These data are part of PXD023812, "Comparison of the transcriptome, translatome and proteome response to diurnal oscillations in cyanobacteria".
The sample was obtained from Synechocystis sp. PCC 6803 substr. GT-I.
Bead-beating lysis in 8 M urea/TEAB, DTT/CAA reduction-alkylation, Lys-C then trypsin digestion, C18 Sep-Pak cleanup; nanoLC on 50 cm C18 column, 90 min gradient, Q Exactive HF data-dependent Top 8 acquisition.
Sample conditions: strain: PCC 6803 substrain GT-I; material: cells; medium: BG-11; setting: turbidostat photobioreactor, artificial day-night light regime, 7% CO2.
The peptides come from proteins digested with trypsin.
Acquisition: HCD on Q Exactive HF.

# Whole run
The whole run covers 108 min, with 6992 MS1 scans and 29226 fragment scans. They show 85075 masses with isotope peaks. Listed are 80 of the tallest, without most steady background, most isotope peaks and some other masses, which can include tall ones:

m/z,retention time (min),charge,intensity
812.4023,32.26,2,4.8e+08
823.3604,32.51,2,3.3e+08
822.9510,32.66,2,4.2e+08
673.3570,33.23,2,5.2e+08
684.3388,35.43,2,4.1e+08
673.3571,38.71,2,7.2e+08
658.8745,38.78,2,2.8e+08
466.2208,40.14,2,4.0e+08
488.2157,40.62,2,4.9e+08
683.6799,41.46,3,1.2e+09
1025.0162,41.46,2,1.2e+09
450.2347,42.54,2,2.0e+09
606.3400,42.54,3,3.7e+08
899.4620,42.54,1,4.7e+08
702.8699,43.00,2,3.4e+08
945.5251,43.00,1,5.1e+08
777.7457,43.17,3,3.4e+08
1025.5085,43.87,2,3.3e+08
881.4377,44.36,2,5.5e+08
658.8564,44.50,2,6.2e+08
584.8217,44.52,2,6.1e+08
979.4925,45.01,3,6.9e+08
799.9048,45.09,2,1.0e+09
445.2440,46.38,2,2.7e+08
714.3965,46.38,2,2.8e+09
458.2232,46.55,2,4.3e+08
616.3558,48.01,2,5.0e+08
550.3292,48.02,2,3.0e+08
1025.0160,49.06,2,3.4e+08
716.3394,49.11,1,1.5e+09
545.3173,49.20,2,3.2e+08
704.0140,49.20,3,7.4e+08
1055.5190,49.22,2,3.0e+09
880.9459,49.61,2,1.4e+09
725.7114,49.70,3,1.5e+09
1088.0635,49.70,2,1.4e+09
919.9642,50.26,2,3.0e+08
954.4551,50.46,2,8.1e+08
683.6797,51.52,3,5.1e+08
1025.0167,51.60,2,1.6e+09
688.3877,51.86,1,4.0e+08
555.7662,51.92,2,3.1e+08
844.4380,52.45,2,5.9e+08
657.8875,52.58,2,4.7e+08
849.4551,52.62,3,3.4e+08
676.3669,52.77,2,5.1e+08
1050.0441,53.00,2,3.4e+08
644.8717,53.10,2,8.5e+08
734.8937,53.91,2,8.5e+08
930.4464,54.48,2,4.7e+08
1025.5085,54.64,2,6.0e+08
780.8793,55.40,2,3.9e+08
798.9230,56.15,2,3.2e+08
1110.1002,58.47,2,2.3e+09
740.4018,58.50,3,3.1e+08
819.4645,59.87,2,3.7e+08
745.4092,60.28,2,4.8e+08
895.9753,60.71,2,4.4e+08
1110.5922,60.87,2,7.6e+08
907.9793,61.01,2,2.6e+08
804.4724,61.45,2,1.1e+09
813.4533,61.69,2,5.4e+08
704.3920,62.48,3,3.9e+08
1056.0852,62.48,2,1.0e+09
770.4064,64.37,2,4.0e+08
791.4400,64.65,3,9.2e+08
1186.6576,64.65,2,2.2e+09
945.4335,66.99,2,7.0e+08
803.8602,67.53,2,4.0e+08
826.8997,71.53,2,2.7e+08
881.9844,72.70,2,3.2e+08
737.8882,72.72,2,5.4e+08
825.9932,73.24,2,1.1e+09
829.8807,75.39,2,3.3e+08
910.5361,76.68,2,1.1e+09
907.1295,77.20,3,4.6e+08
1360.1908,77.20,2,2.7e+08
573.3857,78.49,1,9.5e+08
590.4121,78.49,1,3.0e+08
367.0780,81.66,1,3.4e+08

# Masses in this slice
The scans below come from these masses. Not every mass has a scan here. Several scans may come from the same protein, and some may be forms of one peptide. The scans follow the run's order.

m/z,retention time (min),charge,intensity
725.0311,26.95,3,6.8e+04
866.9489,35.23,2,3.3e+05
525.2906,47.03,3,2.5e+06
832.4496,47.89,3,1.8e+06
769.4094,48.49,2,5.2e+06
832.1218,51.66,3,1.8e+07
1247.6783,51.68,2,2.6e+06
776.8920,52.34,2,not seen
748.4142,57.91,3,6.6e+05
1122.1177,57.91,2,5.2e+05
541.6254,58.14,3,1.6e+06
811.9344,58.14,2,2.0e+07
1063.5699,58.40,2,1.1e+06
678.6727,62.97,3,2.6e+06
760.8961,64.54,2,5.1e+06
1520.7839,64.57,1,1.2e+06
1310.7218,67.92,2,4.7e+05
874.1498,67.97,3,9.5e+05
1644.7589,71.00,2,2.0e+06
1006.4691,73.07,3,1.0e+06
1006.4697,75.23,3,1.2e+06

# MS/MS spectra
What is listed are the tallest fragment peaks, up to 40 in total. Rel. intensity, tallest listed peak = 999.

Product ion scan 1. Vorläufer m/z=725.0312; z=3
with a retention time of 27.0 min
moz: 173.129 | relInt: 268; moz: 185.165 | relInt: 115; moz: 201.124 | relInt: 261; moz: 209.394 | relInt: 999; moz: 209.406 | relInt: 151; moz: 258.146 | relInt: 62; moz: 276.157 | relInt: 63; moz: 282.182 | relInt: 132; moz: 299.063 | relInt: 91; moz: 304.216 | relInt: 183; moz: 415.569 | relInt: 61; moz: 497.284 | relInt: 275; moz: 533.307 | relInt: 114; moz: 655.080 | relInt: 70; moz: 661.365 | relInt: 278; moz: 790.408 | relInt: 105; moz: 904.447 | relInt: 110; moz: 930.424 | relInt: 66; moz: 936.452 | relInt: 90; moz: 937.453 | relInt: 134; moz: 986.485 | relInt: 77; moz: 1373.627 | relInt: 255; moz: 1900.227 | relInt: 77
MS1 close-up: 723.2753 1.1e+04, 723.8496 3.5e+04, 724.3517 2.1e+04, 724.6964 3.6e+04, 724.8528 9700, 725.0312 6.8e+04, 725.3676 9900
Peak identities: 533.31 = y(5); 661.37 = y(6); 790.41 = y(7); 904.45 = y(8); 1373.63 = y(12); 986.49 = y(17)(2+); 201.12 = b(2); 282.18 = b(3)-H2O; 173.13 = a(2); 258.15 = internal-EK
Possible sequences:
#1 VTVLEKEPENENEQSGTLR isolated at M+1 - 90%
Source protein: CRISPR type III-associated protein domain-containing protein (sll7085, Q6ZEB3)

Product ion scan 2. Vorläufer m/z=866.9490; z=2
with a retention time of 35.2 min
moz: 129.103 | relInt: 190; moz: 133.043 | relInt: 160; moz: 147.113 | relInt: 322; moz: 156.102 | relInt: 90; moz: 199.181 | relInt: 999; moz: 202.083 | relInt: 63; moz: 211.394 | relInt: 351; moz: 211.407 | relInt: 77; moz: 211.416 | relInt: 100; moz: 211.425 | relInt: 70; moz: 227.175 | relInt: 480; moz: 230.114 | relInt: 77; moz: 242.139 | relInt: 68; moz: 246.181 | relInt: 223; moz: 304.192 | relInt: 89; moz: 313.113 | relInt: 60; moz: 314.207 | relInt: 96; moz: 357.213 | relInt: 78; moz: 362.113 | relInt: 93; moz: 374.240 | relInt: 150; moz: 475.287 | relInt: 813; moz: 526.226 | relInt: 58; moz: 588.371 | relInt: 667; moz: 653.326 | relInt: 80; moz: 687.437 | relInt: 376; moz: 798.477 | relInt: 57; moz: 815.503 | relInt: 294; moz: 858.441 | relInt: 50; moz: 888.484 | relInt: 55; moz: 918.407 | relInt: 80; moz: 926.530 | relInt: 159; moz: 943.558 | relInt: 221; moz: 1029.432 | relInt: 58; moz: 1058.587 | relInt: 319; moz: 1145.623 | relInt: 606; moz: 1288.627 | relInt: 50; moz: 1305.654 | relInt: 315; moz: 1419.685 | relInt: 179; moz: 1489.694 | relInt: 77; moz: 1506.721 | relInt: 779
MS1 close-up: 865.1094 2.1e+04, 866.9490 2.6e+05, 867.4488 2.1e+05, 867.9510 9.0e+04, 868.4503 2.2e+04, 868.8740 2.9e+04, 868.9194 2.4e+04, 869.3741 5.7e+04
Peak identities: 147.11 = y(1); 246.18 = y(2); 374.24 = y(3); 475.29 = y(4); 588.37 = y(5); 687.44 = y(6); 815.50 = y(7); 943.56 = y(8); 1058.59 = y(9); 1145.62 = y(10); 1305.65 = y(11); 653.33 = y(11)(2+); 1419.69 = y(12); 1506.72 = y(13); 227.18 = b(2); 314.21 = b(3); 918.41 = b(8); 129.10 = y(1)-H2O; 357.21 = y(3)-NH3; 798.48 = y(7)-NH3; 926.53 = y(8)-NH3; 1288.63 = y(11)-NH3; 1489.69 = y(13)-NH3; 1029.43 = b(9)-NH3; 199.18 = a(2); 858.44 = precursor-NH3(2+); 202.08 = internal-SN; 230.11 = internal-TQ; 362.11 = internal-SNC[Carbamidomethyl]; 133.04 = imm C(cam)
Possible sequences:
#1 LISNC[Carbamidomethyl]SDQQVLTQVK - 99%
Source protein: CRISPR type III-associated protein domain-containing protein (sll7085, Q6ZEB3)

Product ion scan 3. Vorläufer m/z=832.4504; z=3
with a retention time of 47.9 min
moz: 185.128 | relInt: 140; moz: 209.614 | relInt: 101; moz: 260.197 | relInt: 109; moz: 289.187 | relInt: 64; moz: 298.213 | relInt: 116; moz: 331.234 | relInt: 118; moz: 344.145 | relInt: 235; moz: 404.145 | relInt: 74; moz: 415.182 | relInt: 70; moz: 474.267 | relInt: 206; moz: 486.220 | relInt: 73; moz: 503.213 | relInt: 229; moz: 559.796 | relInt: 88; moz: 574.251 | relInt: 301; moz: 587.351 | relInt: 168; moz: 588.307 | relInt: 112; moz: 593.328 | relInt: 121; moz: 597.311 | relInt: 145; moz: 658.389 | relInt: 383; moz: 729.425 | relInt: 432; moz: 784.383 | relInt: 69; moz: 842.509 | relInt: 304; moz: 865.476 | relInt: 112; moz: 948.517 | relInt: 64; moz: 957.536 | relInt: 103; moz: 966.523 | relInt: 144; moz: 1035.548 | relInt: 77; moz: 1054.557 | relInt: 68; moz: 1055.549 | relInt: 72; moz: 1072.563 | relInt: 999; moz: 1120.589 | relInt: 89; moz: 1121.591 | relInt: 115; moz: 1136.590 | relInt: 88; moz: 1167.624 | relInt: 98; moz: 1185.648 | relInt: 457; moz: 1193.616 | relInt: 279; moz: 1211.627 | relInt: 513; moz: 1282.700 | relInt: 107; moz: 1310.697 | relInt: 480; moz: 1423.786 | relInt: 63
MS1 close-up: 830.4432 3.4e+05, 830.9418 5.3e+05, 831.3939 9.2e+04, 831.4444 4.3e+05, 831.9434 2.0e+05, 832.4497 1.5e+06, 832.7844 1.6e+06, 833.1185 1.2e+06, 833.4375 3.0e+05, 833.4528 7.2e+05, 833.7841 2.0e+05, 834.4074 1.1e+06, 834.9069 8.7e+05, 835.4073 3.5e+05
Peak identities: 289.19 = y(3); 474.27 = y(5); 587.35 = y(6); 658.39 = y(7); 729.43 = y(8); 842.51 = y(9); 957.54 = y(10); 1072.56 = y(11); 1185.65 = y(12); 593.33 = y(12)(2+); 185.13 = b(2); 298.21 = b(3); 865.48 = b(8); 966.52 = b(9); 1211.63 = b(12); 1310.70 = b(13); 1423.79 = b(14); 1054.56 = y(11)-H2O; 948.52 = b(9)-H2O; 1035.55 = b(10)-H2O; 1136.59 = b(11)-H2O; 1193.62 = b(12)-H2O; 597.31 = b(12)-H2O(2+); 1282.70 = a(13); 344.15 = internal-LN[Deamidated]D; 415.18 = internal-N[Deamidated]DLA
Possible sequences:
#1 ALIITHSETSTGVLN[Deamidated]DLAAINAAAK - 99%
Source protein: Soluble hydrogenase 42 kD subunit (sll1559, P74281)

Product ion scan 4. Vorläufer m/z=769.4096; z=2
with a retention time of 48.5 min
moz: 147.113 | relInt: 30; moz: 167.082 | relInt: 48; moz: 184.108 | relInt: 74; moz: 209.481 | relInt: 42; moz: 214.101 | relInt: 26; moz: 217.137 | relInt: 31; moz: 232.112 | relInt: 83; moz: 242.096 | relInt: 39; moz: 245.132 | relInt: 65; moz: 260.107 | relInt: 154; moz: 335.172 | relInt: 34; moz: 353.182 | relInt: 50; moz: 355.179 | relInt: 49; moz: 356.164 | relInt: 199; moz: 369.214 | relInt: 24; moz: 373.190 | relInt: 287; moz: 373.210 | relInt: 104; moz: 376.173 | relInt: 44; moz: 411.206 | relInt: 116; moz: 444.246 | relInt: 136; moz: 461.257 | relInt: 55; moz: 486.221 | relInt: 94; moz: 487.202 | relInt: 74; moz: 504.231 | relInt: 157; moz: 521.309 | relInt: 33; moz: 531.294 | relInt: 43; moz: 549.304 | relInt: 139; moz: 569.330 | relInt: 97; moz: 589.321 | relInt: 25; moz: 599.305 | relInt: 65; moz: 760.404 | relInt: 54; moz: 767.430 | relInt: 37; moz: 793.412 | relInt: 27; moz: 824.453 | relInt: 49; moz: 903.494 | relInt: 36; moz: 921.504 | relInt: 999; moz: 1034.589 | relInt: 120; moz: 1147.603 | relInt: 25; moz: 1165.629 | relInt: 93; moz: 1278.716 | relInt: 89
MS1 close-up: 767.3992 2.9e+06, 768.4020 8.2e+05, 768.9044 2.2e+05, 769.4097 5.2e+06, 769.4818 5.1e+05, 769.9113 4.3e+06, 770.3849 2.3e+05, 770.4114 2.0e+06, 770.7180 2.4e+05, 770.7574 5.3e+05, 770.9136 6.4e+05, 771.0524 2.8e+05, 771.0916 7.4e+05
Peak identities: 147.11 = y(1); 373.21 = y(3); 569.33 = y(5); 767.43 = y(7); 824.45 = y(8); 921.50 = y(9); 461.26 = y(9)(2+); 1034.59 = y(10); 1278.72 = y(12); 260.11 = b(2); 373.19 = b(3); 504.23 = b(4); 903.49 = y(9)-H2O; 242.10 = b(2)-H2O; 355.18 = b(3)-H2O; 356.16 = b(3)-NH3; 486.22 = b(4)-H2O; 487.20 = b(4)-NH3; 599.31 = b(5)-H2O; 1147.60 = b(11)-H2O; 232.11 = a(2); 760.40 = precursor-H2O(2+); 217.14 = internal-ML-CO; 245.13 = internal-ML; 353.18 = internal-PGPT; 376.17 = internal-MLM; 549.30 = internal-PGPTPV
Possible sequences:
#1 QMLMIPGPTPVPEK - 99%
Source protein: Soluble hydrogenase 42 kD subunit (sll1559, P74281)

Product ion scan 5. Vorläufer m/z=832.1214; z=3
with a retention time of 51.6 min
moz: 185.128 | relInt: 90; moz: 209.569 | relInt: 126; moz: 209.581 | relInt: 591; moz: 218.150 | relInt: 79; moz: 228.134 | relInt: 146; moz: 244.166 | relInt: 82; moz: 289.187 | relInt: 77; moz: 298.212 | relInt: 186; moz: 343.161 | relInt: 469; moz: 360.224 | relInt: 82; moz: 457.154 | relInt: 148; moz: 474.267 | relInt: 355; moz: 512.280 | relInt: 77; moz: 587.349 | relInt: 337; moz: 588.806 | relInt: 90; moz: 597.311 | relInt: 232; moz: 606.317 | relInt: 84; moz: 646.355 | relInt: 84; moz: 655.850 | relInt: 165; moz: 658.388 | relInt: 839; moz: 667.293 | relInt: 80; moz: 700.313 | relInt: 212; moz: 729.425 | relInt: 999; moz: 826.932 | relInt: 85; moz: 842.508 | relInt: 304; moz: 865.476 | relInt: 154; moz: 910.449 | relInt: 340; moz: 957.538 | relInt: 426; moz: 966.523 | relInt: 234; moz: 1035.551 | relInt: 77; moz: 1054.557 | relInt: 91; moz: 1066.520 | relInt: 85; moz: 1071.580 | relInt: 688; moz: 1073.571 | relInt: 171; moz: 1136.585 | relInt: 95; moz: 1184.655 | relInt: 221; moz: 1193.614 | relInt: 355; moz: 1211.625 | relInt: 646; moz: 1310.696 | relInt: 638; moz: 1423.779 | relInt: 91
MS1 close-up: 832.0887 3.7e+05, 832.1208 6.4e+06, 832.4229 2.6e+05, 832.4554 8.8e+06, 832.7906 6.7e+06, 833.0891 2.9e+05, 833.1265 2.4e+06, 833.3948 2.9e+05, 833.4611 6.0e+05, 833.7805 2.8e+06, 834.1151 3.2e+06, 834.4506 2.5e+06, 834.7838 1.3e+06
Relative to scan 3, this peptide measures about 0.99 Da lighter. The peaks in common include that scan's b(14), y(3), y(5), y(6), y(7), y(8), y(9) and y(10). Shifted by that mass: that scan's y(11) to 1071.58, y(12) to 1184.66.
Peak identities: 218.15 = y(2); 289.19 = y(3); 360.22 = y(4); 474.27 = y(5); 587.35 = y(6); 658.39 = y(7); 729.43 = y(8); 842.51 = y(9); 957.54 = y(10); 1071.58 = y(11); 1184.66 = y(12); 185.13 = b(2); 298.21 = b(3); 865.48 = b(8); 966.52 = b(9); 1211.63 = b(12); 606.32 = b(12)(2+); 1310.70 = b(13); 655.85 = b(13)(2+); 1423.78 = b(14); 826.93 = b(16)(2+); 1054.56 = y(11)-NH3; 1035.55 = b(10)-H2O; 1136.59 = b(11)-H2O; 1193.61 = b(12)-H2O; 597.31 = b(12)-H2O(2+); 228.13 = internal-LN; 343.16 = internal-LND
Possible sequences:
#1 ALIITHSETSTGVLNDLAAINAAAK - 99%
Source protein: Soluble hydrogenase 42 kD subunit (sll1559, P74281)

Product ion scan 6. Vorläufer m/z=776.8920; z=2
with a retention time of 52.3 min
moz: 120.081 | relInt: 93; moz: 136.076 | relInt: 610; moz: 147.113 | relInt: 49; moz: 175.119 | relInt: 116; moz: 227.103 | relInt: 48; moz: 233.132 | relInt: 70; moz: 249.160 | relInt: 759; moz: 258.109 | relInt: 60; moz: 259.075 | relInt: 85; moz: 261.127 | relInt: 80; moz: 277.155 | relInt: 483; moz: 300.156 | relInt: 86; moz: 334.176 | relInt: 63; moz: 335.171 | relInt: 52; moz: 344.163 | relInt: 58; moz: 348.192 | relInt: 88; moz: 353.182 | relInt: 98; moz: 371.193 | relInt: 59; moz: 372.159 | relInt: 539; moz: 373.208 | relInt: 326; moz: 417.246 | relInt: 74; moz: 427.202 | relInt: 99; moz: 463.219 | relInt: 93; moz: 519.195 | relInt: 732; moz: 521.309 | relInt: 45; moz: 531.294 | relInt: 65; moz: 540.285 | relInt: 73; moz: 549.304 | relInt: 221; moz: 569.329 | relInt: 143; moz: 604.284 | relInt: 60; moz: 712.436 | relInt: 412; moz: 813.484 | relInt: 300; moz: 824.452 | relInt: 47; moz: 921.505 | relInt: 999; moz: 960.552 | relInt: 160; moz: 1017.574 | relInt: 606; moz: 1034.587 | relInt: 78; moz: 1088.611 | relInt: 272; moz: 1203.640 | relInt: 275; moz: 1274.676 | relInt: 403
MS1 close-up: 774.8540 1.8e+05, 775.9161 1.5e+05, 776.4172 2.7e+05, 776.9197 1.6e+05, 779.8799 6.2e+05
Compared with scan 4, this peptide measures about 14.96 Da heavier. Recurring here: scan 4's y(1), y(3), y(5), y(8), y(9) and y(10). Moved by the same mass: scan 4's b(4) to 519.20.
Peak identities: 147.11 = y(1); 373.21 = y(3); 569.33 = y(5); 824.45 = y(8); 921.51 = y(9); 1034.59 = y(10); 259.08 = b(2); 372.16 = b(3); 519.20 = b(4); 344.16 = a(3); 227.10 = internal-PE; 233.13 = internal-M[Oxidation]L-CO; 261.13 = internal-M[Oxidation]L; 353.18 = internal-PGPT; 549.30 = internal-PGPTPV
Possible sequences:
#1 [Gln->pyro-Glu]-QM[Oxidation]LM[Oxidation]IPGPTPVPEK - 99%
Source protein: Soluble hydrogenase 42 kD subunit (sll1559, P74281)
Probably mixed in: YLADAGFTPVVLER, charge 2, m/z 775.91; its peaks: 175.12 = y(1); 277.16 = b(2); 348.19 = b(3); 417.25 = y(3); 463.22 = b(4); 712.44 = y(6); 813.48 = y(7); 960.55 = y(8); 1017.57 = y(9); 1088.61 = y(10); 1203.64 = y(11); 1274.68 = y(12)

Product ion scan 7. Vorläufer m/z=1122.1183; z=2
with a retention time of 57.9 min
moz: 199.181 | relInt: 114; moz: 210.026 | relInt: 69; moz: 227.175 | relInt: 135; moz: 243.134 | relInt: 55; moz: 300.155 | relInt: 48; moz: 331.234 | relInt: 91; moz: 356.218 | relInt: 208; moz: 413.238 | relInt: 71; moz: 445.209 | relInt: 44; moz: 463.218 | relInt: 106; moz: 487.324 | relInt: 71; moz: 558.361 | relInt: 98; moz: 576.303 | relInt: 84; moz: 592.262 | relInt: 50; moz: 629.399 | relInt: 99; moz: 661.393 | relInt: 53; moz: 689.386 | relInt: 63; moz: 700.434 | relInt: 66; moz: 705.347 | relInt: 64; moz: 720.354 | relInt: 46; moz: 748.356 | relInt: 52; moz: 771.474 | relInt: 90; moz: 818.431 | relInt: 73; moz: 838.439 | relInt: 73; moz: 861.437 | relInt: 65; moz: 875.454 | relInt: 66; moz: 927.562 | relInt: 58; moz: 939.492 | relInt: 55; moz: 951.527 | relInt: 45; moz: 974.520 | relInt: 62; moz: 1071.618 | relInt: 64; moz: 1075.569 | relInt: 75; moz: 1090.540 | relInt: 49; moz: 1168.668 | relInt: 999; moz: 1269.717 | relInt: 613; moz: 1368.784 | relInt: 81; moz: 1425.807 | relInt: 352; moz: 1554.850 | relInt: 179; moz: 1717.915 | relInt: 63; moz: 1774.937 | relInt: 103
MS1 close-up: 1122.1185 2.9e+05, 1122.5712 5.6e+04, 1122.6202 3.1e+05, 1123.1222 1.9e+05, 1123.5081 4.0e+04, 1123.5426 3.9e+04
Peak identities: 331.23 = y(3); 487.32 = y(5); 558.36 = y(6); 629.40 = y(7); 700.43 = y(8); 771.47 = y(9); 927.56 = y(11); 1071.62 = y(13); 1168.67 = y(14); 1269.72 = y(15); 1368.78 = y(16); 1425.81 = y(17); 1554.85 = y(18); 1717.92 = y(19); 1774.94 = y(20); 227.18 = b(2); 356.22 = b(3); 689.39 = b(6); 818.43 = b(7); 875.45 = b(8); 974.52 = b(9); 1075.57 = b(10); 199.18 = a(2); 661.39 = a(6); 243.13 = internal-IE; 300.16 = internal-ELG; 413.24 = internal-IELG; 463.22 = internal-ELGY
Possible sequences:
#1 LIELGYEGVTPGSGVAAAAGVLAK - 99%
Source protein: Soluble hydrogenase 42 kD subunit (sll1559, P74281)

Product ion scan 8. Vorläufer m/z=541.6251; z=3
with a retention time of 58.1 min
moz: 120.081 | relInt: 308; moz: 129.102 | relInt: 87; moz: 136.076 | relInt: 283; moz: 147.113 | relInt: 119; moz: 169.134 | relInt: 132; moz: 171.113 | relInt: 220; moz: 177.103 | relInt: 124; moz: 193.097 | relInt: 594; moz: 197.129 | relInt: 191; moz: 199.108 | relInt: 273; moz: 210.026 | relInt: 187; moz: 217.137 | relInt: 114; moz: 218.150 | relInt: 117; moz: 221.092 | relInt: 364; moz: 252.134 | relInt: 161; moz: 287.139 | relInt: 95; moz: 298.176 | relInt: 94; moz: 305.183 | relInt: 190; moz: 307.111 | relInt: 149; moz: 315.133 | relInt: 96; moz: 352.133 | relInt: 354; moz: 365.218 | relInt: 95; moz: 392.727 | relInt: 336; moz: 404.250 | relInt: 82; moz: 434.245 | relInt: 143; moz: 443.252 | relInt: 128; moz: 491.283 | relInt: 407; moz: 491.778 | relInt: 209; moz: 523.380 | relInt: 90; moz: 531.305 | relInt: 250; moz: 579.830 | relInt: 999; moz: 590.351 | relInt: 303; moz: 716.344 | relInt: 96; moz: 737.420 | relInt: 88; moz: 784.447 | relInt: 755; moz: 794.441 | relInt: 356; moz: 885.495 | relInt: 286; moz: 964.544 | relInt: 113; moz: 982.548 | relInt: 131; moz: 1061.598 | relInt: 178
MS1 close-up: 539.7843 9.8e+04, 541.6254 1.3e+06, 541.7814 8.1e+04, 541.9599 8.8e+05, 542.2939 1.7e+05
Peak identities: 147.11 = y(1); 218.15 = y(2); 305.18 = y(3); 404.25 = y(4); 491.28 = y(5); 590.35 = y(6); 737.42 = y(7); 794.44 = y(8); 964.54 = y(10); 1061.60 = y(11); 531.31 = y(11)(2+); 579.83 = y(12)(2+); 221.09 = b(2); 352.13 = b(3); 716.34 = b(7); 129.10 = y(1)-H2O; 193.10 = a(2); 171.11 = internal-GL; 252.13 = internal-PPG; 365.22 = internal-IPPG; 120.08 = imm F; 136.08 = imm Y
Possible sequences:
#1 GYMIPPGLGFVSVSAK - 99%
Source protein: Soluble hydrogenase 42 kD subunit (sll1559, P74281)

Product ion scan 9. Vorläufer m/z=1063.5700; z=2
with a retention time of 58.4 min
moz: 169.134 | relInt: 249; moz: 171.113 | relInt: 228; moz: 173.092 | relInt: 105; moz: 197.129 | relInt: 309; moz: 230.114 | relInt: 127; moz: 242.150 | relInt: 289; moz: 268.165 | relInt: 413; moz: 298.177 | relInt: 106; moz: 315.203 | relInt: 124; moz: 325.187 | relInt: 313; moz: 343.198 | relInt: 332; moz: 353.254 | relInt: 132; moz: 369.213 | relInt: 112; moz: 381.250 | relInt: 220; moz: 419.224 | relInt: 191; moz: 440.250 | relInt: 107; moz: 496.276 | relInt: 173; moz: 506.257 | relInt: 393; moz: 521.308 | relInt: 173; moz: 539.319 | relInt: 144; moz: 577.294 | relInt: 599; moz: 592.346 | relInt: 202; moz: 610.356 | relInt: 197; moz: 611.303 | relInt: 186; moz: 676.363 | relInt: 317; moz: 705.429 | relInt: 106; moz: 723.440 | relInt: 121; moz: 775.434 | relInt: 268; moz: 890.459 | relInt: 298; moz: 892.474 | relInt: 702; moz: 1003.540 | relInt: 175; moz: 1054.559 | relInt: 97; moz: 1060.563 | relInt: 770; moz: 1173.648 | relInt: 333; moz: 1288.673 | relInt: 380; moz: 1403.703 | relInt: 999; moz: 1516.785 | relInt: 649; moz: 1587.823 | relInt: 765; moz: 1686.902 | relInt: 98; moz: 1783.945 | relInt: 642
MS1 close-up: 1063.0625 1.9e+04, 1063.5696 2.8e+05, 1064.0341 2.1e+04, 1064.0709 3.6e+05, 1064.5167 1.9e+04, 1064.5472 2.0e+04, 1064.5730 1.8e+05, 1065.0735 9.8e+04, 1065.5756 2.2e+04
Peak identities: 419.22 = y(4); 506.26 = y(5); 577.29 = y(6); 676.36 = y(7); 775.43 = y(8); 890.46 = y(9); 1003.54 = y(10); 1060.56 = y(11); 1173.65 = y(12); 1288.67 = y(13); 1403.70 = y(14); 1516.79 = y(15); 1587.82 = y(16); 1686.90 = y(17); 1783.95 = y(18); 892.47 = y(18)(2+); 171.11 = b(2); 242.15 = b(3); 343.20 = b(4); 440.25 = b(5); 539.32 = b(6); 610.36 = b(7); 723.44 = b(8); 325.19 = b(4)-H2O; 521.31 = b(6)-H2O; 592.35 = b(7)-H2O; 705.43 = b(8)-H2O; 315.20 = a(4); 1054.56 = precursor-H2O(2+); 169.13 = internal-PV-CO; 173.09 = internal-AT; 197.13 = internal-PV; 230.11 = internal-GAT; 268.17 = internal-PVA; 298.18 = internal-TPV; 369.21 = internal-ATPV; 381.25 = internal-PVAI; 496.28 = internal-PVAID; 611.30 = internal-PVAIDD
Possible sequences:
#1 LGATPVAIDDLGLDVVASGSQK - 99%
Source protein: Soluble hydrogenase 42 kD subunit (sll1559, P74281)

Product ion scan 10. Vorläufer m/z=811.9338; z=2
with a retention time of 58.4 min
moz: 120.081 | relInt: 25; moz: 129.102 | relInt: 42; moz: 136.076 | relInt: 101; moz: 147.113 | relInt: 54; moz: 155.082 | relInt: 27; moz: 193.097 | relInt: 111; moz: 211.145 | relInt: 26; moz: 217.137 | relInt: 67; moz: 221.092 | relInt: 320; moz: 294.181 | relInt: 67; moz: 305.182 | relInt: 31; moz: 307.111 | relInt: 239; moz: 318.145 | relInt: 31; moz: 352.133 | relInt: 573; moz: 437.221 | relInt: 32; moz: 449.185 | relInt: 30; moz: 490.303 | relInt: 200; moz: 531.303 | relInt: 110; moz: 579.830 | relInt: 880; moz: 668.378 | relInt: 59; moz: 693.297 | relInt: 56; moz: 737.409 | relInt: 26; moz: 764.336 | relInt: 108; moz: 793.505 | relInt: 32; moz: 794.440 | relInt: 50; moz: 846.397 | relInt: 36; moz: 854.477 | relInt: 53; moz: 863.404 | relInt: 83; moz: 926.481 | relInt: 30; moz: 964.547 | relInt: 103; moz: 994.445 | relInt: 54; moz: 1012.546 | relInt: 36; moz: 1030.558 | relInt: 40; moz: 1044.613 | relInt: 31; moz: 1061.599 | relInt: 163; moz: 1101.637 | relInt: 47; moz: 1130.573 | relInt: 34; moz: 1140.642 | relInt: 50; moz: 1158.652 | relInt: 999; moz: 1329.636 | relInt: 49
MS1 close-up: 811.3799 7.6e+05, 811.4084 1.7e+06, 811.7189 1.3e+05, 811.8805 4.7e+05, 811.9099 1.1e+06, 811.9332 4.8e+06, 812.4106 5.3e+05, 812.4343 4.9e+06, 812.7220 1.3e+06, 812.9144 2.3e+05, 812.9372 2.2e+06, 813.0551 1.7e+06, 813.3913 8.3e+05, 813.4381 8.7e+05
The same neutral mass as scan 8, at another charge and at about the same time. Shared peaks include that scan's b(3), y(1), y(3), y(8), y(10), y(11), y(11)(2+) and y(12)(2+).
Peak identities: 147.11 = y(1); 305.18 = y(3); 794.44 = y(8); 964.55 = y(10); 1061.60 = y(11); 531.30 = y(11)(2+); 1158.65 = y(12); 579.83 = y(12)(2+); 221.09 = b(2); 352.13 = b(3); 129.10 = y(1)-H2O; 1140.64 = y(12)-H2O; 193.10 = a(2); 155.08 = internal-PG; 211.15 = internal-IP; 120.08 = imm F; 136.08 = imm Y
Possible sequences:
#1 GYMIPPGLGFVSVSAK - 99%
Source protein: Soluble hydrogenase 42 kD subunit (sll1559, P74281)

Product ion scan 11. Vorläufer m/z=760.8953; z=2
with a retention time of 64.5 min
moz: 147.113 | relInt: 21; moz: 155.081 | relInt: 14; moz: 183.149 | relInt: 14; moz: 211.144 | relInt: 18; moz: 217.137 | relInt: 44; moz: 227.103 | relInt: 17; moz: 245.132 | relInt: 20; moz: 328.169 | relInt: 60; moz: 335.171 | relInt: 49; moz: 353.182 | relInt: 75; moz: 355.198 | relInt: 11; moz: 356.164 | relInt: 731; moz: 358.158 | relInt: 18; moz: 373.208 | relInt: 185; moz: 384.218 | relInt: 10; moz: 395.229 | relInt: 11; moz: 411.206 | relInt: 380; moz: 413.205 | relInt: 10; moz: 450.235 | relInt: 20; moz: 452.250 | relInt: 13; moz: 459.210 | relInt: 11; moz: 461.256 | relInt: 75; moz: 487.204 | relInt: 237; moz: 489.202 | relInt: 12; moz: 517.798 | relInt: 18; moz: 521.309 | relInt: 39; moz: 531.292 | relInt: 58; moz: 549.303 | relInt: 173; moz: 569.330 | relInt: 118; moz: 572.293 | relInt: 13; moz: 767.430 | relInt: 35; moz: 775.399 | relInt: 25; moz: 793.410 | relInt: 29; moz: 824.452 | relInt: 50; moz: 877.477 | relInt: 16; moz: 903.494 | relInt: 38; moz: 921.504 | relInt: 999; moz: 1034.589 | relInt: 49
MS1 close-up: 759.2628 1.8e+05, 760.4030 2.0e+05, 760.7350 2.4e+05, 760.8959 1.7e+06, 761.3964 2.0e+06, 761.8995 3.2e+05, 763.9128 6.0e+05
Relative to scan 4, the neutral mass is about 17.03 Da lighter. Shared peaks include scan 4's y(1), y(3), y(5), y(7), y(8), y(9), y(9)(2+) and y(10). Shifted by that mass: that scan's b(3) to 356.16, b(4) to 487.20.
Peak identities: 147.11 = y(1); 373.21 = y(3); 569.33 = y(5); 767.43 = y(7); 384.22 = y(7)(2+); 824.45 = y(8); 921.50 = y(9); 461.26 = y(9)(2+); 1034.59 = y(10); 517.80 = y(10)(2+); 356.16 = b(3); 487.20 = b(4); 355.20 = y(3)-H2O; 903.49 = y(9)-H2O; 452.25 = y(9)-H2O(2+); 328.17 = a(3); 459.21 = a(4); 155.08 = internal-PG; 183.15 = internal-IP-CO; 211.14 = internal-IP; 217.14 = internal-ML-CO; 227.10 = internal-PE; 245.13 = internal-ML; 353.18 = internal-PGPT; 395.23 = internal-PTPV; 450.24 = internal-PGPTP; 549.30 = internal-PGPTPV
Possible sequences:
#1 [Gln->pyro-Glu]-QMLMIPGPTPVPEK - 99%
Source protein: Soluble hydrogenase 42 kD subunit (sll1559, P74281)

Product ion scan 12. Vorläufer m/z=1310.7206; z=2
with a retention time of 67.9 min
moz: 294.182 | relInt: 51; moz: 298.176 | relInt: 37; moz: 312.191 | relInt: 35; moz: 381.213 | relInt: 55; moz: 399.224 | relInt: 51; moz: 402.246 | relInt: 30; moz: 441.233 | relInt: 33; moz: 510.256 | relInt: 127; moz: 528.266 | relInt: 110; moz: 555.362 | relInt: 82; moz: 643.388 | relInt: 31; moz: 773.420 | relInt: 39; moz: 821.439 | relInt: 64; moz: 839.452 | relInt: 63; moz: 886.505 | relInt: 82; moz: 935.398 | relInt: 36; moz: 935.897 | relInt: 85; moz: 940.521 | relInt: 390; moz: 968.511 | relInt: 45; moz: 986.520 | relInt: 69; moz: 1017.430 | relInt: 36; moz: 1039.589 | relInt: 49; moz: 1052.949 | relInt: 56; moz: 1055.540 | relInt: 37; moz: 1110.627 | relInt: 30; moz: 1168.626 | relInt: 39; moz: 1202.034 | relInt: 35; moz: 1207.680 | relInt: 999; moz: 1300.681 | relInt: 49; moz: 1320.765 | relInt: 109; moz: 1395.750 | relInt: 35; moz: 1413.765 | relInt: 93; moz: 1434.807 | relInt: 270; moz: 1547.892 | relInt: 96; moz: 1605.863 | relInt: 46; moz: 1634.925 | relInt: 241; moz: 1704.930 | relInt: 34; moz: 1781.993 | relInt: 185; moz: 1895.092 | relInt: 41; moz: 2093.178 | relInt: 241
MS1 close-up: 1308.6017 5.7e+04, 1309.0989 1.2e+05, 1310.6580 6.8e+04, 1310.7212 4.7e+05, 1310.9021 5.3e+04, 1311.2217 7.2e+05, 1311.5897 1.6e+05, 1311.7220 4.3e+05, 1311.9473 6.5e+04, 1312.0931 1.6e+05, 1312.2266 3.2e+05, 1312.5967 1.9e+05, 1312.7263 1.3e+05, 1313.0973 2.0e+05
Peak identities: 402.25 = y(4); 643.39 = y(6); 940.52 = y(9); 1039.59 = y(10); 1110.63 = y(11); 1207.68 = y(12); 1320.77 = y(13); 1434.81 = y(14); 1547.89 = y(15); 1634.93 = y(16); 1781.99 = y(17); 1895.09 = y(18); 2093.18 = y(20); 298.18 = b(3); 399.22 = b(4); 528.27 = b(5); 839.45 = b(8); 986.52 = b(9); 1300.68 = b(12); 1413.77 = b(13); 381.21 = b(4)-H2O; 510.26 = b(5)-H2O; 821.44 = b(8)-H2O; 968.51 = b(9)-H2O; 1055.54 = b(10)-H2O; 1168.63 = b(11)-H2O; 1395.75 = b(13)-H2O; 294.18 = internal-PLT-H2O; 312.19 = internal-PLT; 441.23 = internal-PLTE
Possible sequences:
#1 SPLTEPTLFSINIPAVPAEQIAGVR - 99%
Source protein: 5'-nucleotidase SurE (surE, P74709)

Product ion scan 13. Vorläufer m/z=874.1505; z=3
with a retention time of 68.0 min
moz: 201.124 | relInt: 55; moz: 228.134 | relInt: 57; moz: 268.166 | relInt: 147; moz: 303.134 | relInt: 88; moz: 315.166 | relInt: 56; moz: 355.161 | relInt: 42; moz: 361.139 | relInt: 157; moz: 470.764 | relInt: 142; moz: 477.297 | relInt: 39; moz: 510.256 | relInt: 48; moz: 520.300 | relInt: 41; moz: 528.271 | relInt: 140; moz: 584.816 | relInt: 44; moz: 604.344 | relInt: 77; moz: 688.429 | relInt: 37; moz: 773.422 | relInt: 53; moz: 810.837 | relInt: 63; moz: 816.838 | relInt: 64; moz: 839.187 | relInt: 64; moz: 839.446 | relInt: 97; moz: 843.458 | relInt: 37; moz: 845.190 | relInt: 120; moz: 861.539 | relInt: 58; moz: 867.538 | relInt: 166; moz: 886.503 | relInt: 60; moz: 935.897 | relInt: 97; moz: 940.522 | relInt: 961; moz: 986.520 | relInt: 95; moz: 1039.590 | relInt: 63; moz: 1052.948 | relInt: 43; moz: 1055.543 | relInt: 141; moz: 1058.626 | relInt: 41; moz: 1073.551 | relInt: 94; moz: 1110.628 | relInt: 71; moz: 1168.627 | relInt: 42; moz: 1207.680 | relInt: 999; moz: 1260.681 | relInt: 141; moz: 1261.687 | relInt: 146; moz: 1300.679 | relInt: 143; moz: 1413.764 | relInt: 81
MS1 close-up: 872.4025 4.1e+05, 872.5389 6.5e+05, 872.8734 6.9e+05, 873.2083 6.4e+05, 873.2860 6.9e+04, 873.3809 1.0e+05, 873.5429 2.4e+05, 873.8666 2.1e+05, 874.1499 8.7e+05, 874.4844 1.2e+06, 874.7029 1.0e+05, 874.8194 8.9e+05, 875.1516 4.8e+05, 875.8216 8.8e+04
The same neutral mass as scan 12, at another charge and at about the same time. Shared peaks include scan 12's b(8), b(9), b(12), b(13), y(9), y(10), y(11) and y(12).
Peak identities: 940.52 = y(9); 470.76 = y(9)(2+); 1039.59 = y(10); 520.30 = y(10)(2+); 1110.63 = y(11); 1207.68 = y(12); 604.34 = y(12)(2+); 528.27 = b(5); 839.45 = b(8); 986.52 = b(9); 1073.55 = b(10); 1300.68 = b(12); 1413.76 = b(13); 510.26 = b(5)-H2O; 1055.54 = b(10)-H2O; 1168.63 = b(11)-H2O; 201.12 = internal-SI; 228.13 = internal-IN; 268.17 = internal-PAV; 315.17 = internal-SIN
Possible sequences:
#1 SPLTEPTLFSINIPAVPAEQIAGVR - 90%
Source protein: 5'-nucleotidase SurE (surE, P74709)

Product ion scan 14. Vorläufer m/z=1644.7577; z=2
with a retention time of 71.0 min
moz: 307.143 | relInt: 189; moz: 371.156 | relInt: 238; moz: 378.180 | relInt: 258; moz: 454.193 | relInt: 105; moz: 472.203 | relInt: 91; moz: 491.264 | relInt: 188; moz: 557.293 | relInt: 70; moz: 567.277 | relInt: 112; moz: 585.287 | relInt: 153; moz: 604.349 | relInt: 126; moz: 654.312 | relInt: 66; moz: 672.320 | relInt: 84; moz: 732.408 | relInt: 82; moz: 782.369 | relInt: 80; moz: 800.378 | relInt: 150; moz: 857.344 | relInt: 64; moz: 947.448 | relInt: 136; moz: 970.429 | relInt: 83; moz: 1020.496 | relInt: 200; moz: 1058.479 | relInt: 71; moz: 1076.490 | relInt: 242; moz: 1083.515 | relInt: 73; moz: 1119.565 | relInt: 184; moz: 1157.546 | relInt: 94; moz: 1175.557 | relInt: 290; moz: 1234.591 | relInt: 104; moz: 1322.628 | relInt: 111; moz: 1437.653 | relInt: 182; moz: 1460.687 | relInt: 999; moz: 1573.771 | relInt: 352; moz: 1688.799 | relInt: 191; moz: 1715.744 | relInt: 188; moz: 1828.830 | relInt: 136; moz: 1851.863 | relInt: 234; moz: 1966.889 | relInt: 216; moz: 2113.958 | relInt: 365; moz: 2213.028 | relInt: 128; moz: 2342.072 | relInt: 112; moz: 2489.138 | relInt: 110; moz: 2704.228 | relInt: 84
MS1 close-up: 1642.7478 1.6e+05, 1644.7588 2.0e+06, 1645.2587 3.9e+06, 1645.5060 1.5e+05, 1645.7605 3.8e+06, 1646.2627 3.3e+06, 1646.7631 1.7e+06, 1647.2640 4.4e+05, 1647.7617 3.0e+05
Peak identities: 307.14 = y(2); 378.18 = y(3); 491.26 = y(4); 604.35 = y(5); 732.41 = y(6); 1020.50 = y(8); 1119.57 = y(9); 1234.59 = y(10); 1460.69 = y(12); 1573.77 = y(13); 1688.80 = y(14); 1851.86 = y(15); 1966.89 = y(16); 2113.96 = y(17); 2213.03 = y(18); 2342.07 = y(19); 2489.14 = y(20); 2704.23 = y(22); 371.16 = b(4); 472.20 = b(5); 585.29 = b(6); 672.32 = b(7); 800.38 = b(8); 947.45 = b(9); 1076.49 = b(10); 1175.56 = b(11); 1322.63 = b(12); 1437.65 = b(13); 1715.74 = b(15); 1828.83 = b(16); 454.19 = b(5)-H2O; 567.28 = b(6)-H2O; 654.31 = b(7)-H2O; 782.37 = b(8)-H2O; 1058.48 = b(10)-H2O; 1157.55 = b(11)-H2O; 557.29 = a(6)
Possible sequences:
#1 PSADTLSQFEVFDYDLPEDVC[Carbamidomethyl]QQLLAC[Carbamidomethyl]K - 99%
Source protein: Ribonuclease D (rnd, Q55641)

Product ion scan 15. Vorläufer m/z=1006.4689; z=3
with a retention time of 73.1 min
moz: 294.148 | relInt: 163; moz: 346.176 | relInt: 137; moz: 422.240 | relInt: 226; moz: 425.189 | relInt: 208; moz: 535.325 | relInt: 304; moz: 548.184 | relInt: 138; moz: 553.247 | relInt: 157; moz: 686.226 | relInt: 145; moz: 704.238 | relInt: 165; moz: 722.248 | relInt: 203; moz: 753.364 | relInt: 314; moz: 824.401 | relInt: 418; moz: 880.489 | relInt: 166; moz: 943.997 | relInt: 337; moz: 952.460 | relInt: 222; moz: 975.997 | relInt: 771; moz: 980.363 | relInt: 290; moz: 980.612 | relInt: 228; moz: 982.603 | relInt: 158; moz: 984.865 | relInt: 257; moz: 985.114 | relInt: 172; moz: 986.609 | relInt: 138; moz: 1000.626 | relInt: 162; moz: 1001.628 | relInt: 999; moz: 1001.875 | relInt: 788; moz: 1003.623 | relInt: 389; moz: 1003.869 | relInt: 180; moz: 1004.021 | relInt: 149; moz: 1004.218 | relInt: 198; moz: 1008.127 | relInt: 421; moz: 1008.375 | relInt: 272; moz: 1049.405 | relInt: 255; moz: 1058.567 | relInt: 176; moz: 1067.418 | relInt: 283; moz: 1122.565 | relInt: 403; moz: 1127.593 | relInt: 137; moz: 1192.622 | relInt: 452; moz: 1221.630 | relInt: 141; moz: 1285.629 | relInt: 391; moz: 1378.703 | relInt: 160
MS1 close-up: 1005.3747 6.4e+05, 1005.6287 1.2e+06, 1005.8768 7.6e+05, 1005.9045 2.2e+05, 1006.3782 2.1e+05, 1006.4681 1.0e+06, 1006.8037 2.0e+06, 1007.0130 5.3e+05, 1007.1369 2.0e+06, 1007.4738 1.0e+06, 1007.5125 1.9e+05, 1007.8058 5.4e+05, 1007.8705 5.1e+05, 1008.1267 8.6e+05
Peak identities: 294.15 = y(2); 425.19 = y(3); 553.25 = y(4); 753.36 = y(6); 824.40 = y(7); 952.46 = y(8); 1122.57 = y(10); 1285.63 = y(11); 976.00 = y(17)(2+); 548.18 = b(5); 722.25 = b(7); 1067.42 = b(10); 1058.57 = y(10)-CH4SO; 1221.63 = y(11)-CH4SO; 944.00 = y(17)-CH4SO(2+); 704.24 = b(7)-H2O; 1049.41 = b(10)-H2O; 346.18 = internal-PFT; 422.24 = internal-PPIN; 535.33 = internal-PPINL
Possible sequences:
#1 STDEDSSPFTPPINLMYGLQASLQMM[Oxidation]K - 70%
#2 STDEDSSPFTPPINLMYGLQASLQM[Oxidation]MK - 20%
Source protein: Soluble hydrogenase 42 kD subunit (sll1559, P74281)

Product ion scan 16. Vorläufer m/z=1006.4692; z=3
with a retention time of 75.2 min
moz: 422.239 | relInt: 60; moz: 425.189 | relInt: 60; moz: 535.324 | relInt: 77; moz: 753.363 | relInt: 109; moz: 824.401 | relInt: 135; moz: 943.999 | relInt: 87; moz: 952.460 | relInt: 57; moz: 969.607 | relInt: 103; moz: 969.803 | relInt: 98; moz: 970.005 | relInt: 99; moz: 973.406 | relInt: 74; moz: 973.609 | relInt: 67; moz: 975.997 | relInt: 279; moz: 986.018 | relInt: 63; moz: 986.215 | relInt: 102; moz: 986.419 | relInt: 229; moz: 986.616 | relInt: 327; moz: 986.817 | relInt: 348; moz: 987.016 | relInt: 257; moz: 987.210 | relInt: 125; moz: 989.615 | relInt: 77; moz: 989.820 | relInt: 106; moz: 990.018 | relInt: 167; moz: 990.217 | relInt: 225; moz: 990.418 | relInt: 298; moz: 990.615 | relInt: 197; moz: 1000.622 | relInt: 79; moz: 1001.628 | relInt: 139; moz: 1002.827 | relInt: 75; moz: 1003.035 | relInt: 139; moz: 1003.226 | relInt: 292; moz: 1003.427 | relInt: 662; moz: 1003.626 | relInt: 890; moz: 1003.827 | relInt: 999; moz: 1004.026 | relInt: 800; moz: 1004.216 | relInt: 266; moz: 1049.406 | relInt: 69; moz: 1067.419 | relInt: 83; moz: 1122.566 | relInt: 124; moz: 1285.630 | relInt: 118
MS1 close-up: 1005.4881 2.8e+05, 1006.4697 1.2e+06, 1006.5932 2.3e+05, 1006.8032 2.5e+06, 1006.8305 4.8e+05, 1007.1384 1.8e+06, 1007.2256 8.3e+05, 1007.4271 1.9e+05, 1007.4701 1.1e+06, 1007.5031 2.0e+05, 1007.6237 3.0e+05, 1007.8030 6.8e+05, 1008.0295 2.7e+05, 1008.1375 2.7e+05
Peak identities: 425.19 = y(3); 753.36 = y(6); 824.40 = y(7); 952.46 = y(8); 1122.57 = y(10); 1285.63 = y(11); 976.00 = y(17)(2+); 1067.42 = b(10); 944.00 = y(17)-CH4SO(2+); 1049.41 = b(10)-H2O
Possible sequences:
#1 STDEDSSPFTPPINLMYGLQASLQM[Oxidation]MK - 45%
#2 STDEDSSPFTPPINLMYGLQASLQMM[Oxidation]K - 45%
Source protein: Soluble hydrogenase 42 kD subunit (sll1559, P74281)

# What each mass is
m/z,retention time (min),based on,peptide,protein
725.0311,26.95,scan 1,VTVLEKEPENENEQSGTLR isolated at M+1,CRISPR type III-associated protein domain-containing protein (Q6ZEB3)
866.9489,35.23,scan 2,LISNC[Carbamidomethyl]SDQQVLTQVK,CRISPR type III-associated protein domain-containing protein (Q6ZEB3)
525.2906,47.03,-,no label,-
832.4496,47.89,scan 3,ALIITHSETSTGVLN[Deamidated]DLAAINAAAK,Soluble hydrogenase 42 kD subunit (P74281)
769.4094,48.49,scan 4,QMLMIPGPTPVPEK,Soluble hydrogenase 42 kD subunit (P74281)
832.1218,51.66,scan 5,ALIITHSETSTGVLNDLAAINAAAK,Soluble hydrogenase 42 kD subunit (P74281)
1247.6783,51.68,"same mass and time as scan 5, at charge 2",ALIITHSETSTGVLNDLAAINAAAK,Soluble hydrogenase 42 kD subunit (P74281)
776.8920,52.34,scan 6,[Gln->pyro-Glu]-QM[Oxidation]LM[Oxidation]IPGPTPVPEK,Soluble hydrogenase 42 kD subunit (P74281)
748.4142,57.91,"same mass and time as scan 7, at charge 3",LIELGYEGVTPGSGVAAAAGVLAK,Soluble hydrogenase 42 kD subunit (P74281)
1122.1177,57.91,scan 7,LIELGYEGVTPGSGVAAAAGVLAK,Soluble hydrogenase 42 kD subunit (P74281)
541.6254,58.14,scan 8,GYMIPPGLGFVSVSAK,Soluble hydrogenase 42 kD subunit (P74281)
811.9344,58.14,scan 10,GYMIPPGLGFVSVSAK,Soluble hydrogenase 42 kD subunit (P74281)
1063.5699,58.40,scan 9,LGATPVAIDDLGLDVVASGSQK,Soluble hydrogenase 42 kD subunit (P74281)
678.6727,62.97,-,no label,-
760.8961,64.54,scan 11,[Gln->pyro-Glu]-QMLMIPGPTPVPEK,Soluble hydrogenase 42 kD subunit (P74281)
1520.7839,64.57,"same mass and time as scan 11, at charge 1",[Gln->pyro-Glu]-QMLMIPGPTPVPEK,Soluble hydrogenase 42 kD subunit (P74281)
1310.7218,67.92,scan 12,SPLTEPTLFSINIPAVPAEQIAGVR,surE
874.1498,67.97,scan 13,SPLTEPTLFSINIPAVPAEQIAGVR,surE
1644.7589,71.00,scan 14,PSADTLSQFEVFDYDLPEDVC[Carbamidomethyl]QQLLAC[Carbamidomethyl]K,rnd
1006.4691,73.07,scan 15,STDEDSSPFTPPINLMYGLQASLQMM[Oxidation]K (site uncertain),Soluble hydrogenase 42 kD subunit (P74281)
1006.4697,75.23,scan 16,STDEDSSPFTPPINLMYGLQASLQM[Oxidation]MK (site uncertain),Soluble hydrogenase 42 kD subunit (P74281)

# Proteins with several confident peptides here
- Scans 1 and 2: 2 peptides of CRISPR type III-associated protein domain-containing protein (sll7085, Q6ZEB3). These scans cover residues 188-202 and 323-341 of its 576 residues.
- Scans 3, 4, 5, 6, 7, 8, 9, 10, 11, 15 and 16: 6 peptides of Soluble hydrogenase 42 kD subunit (sll1559, P74281). These scans cover residues 5-18, 134-158, 173-210, 233-259 and 360-383 of its 384 residues.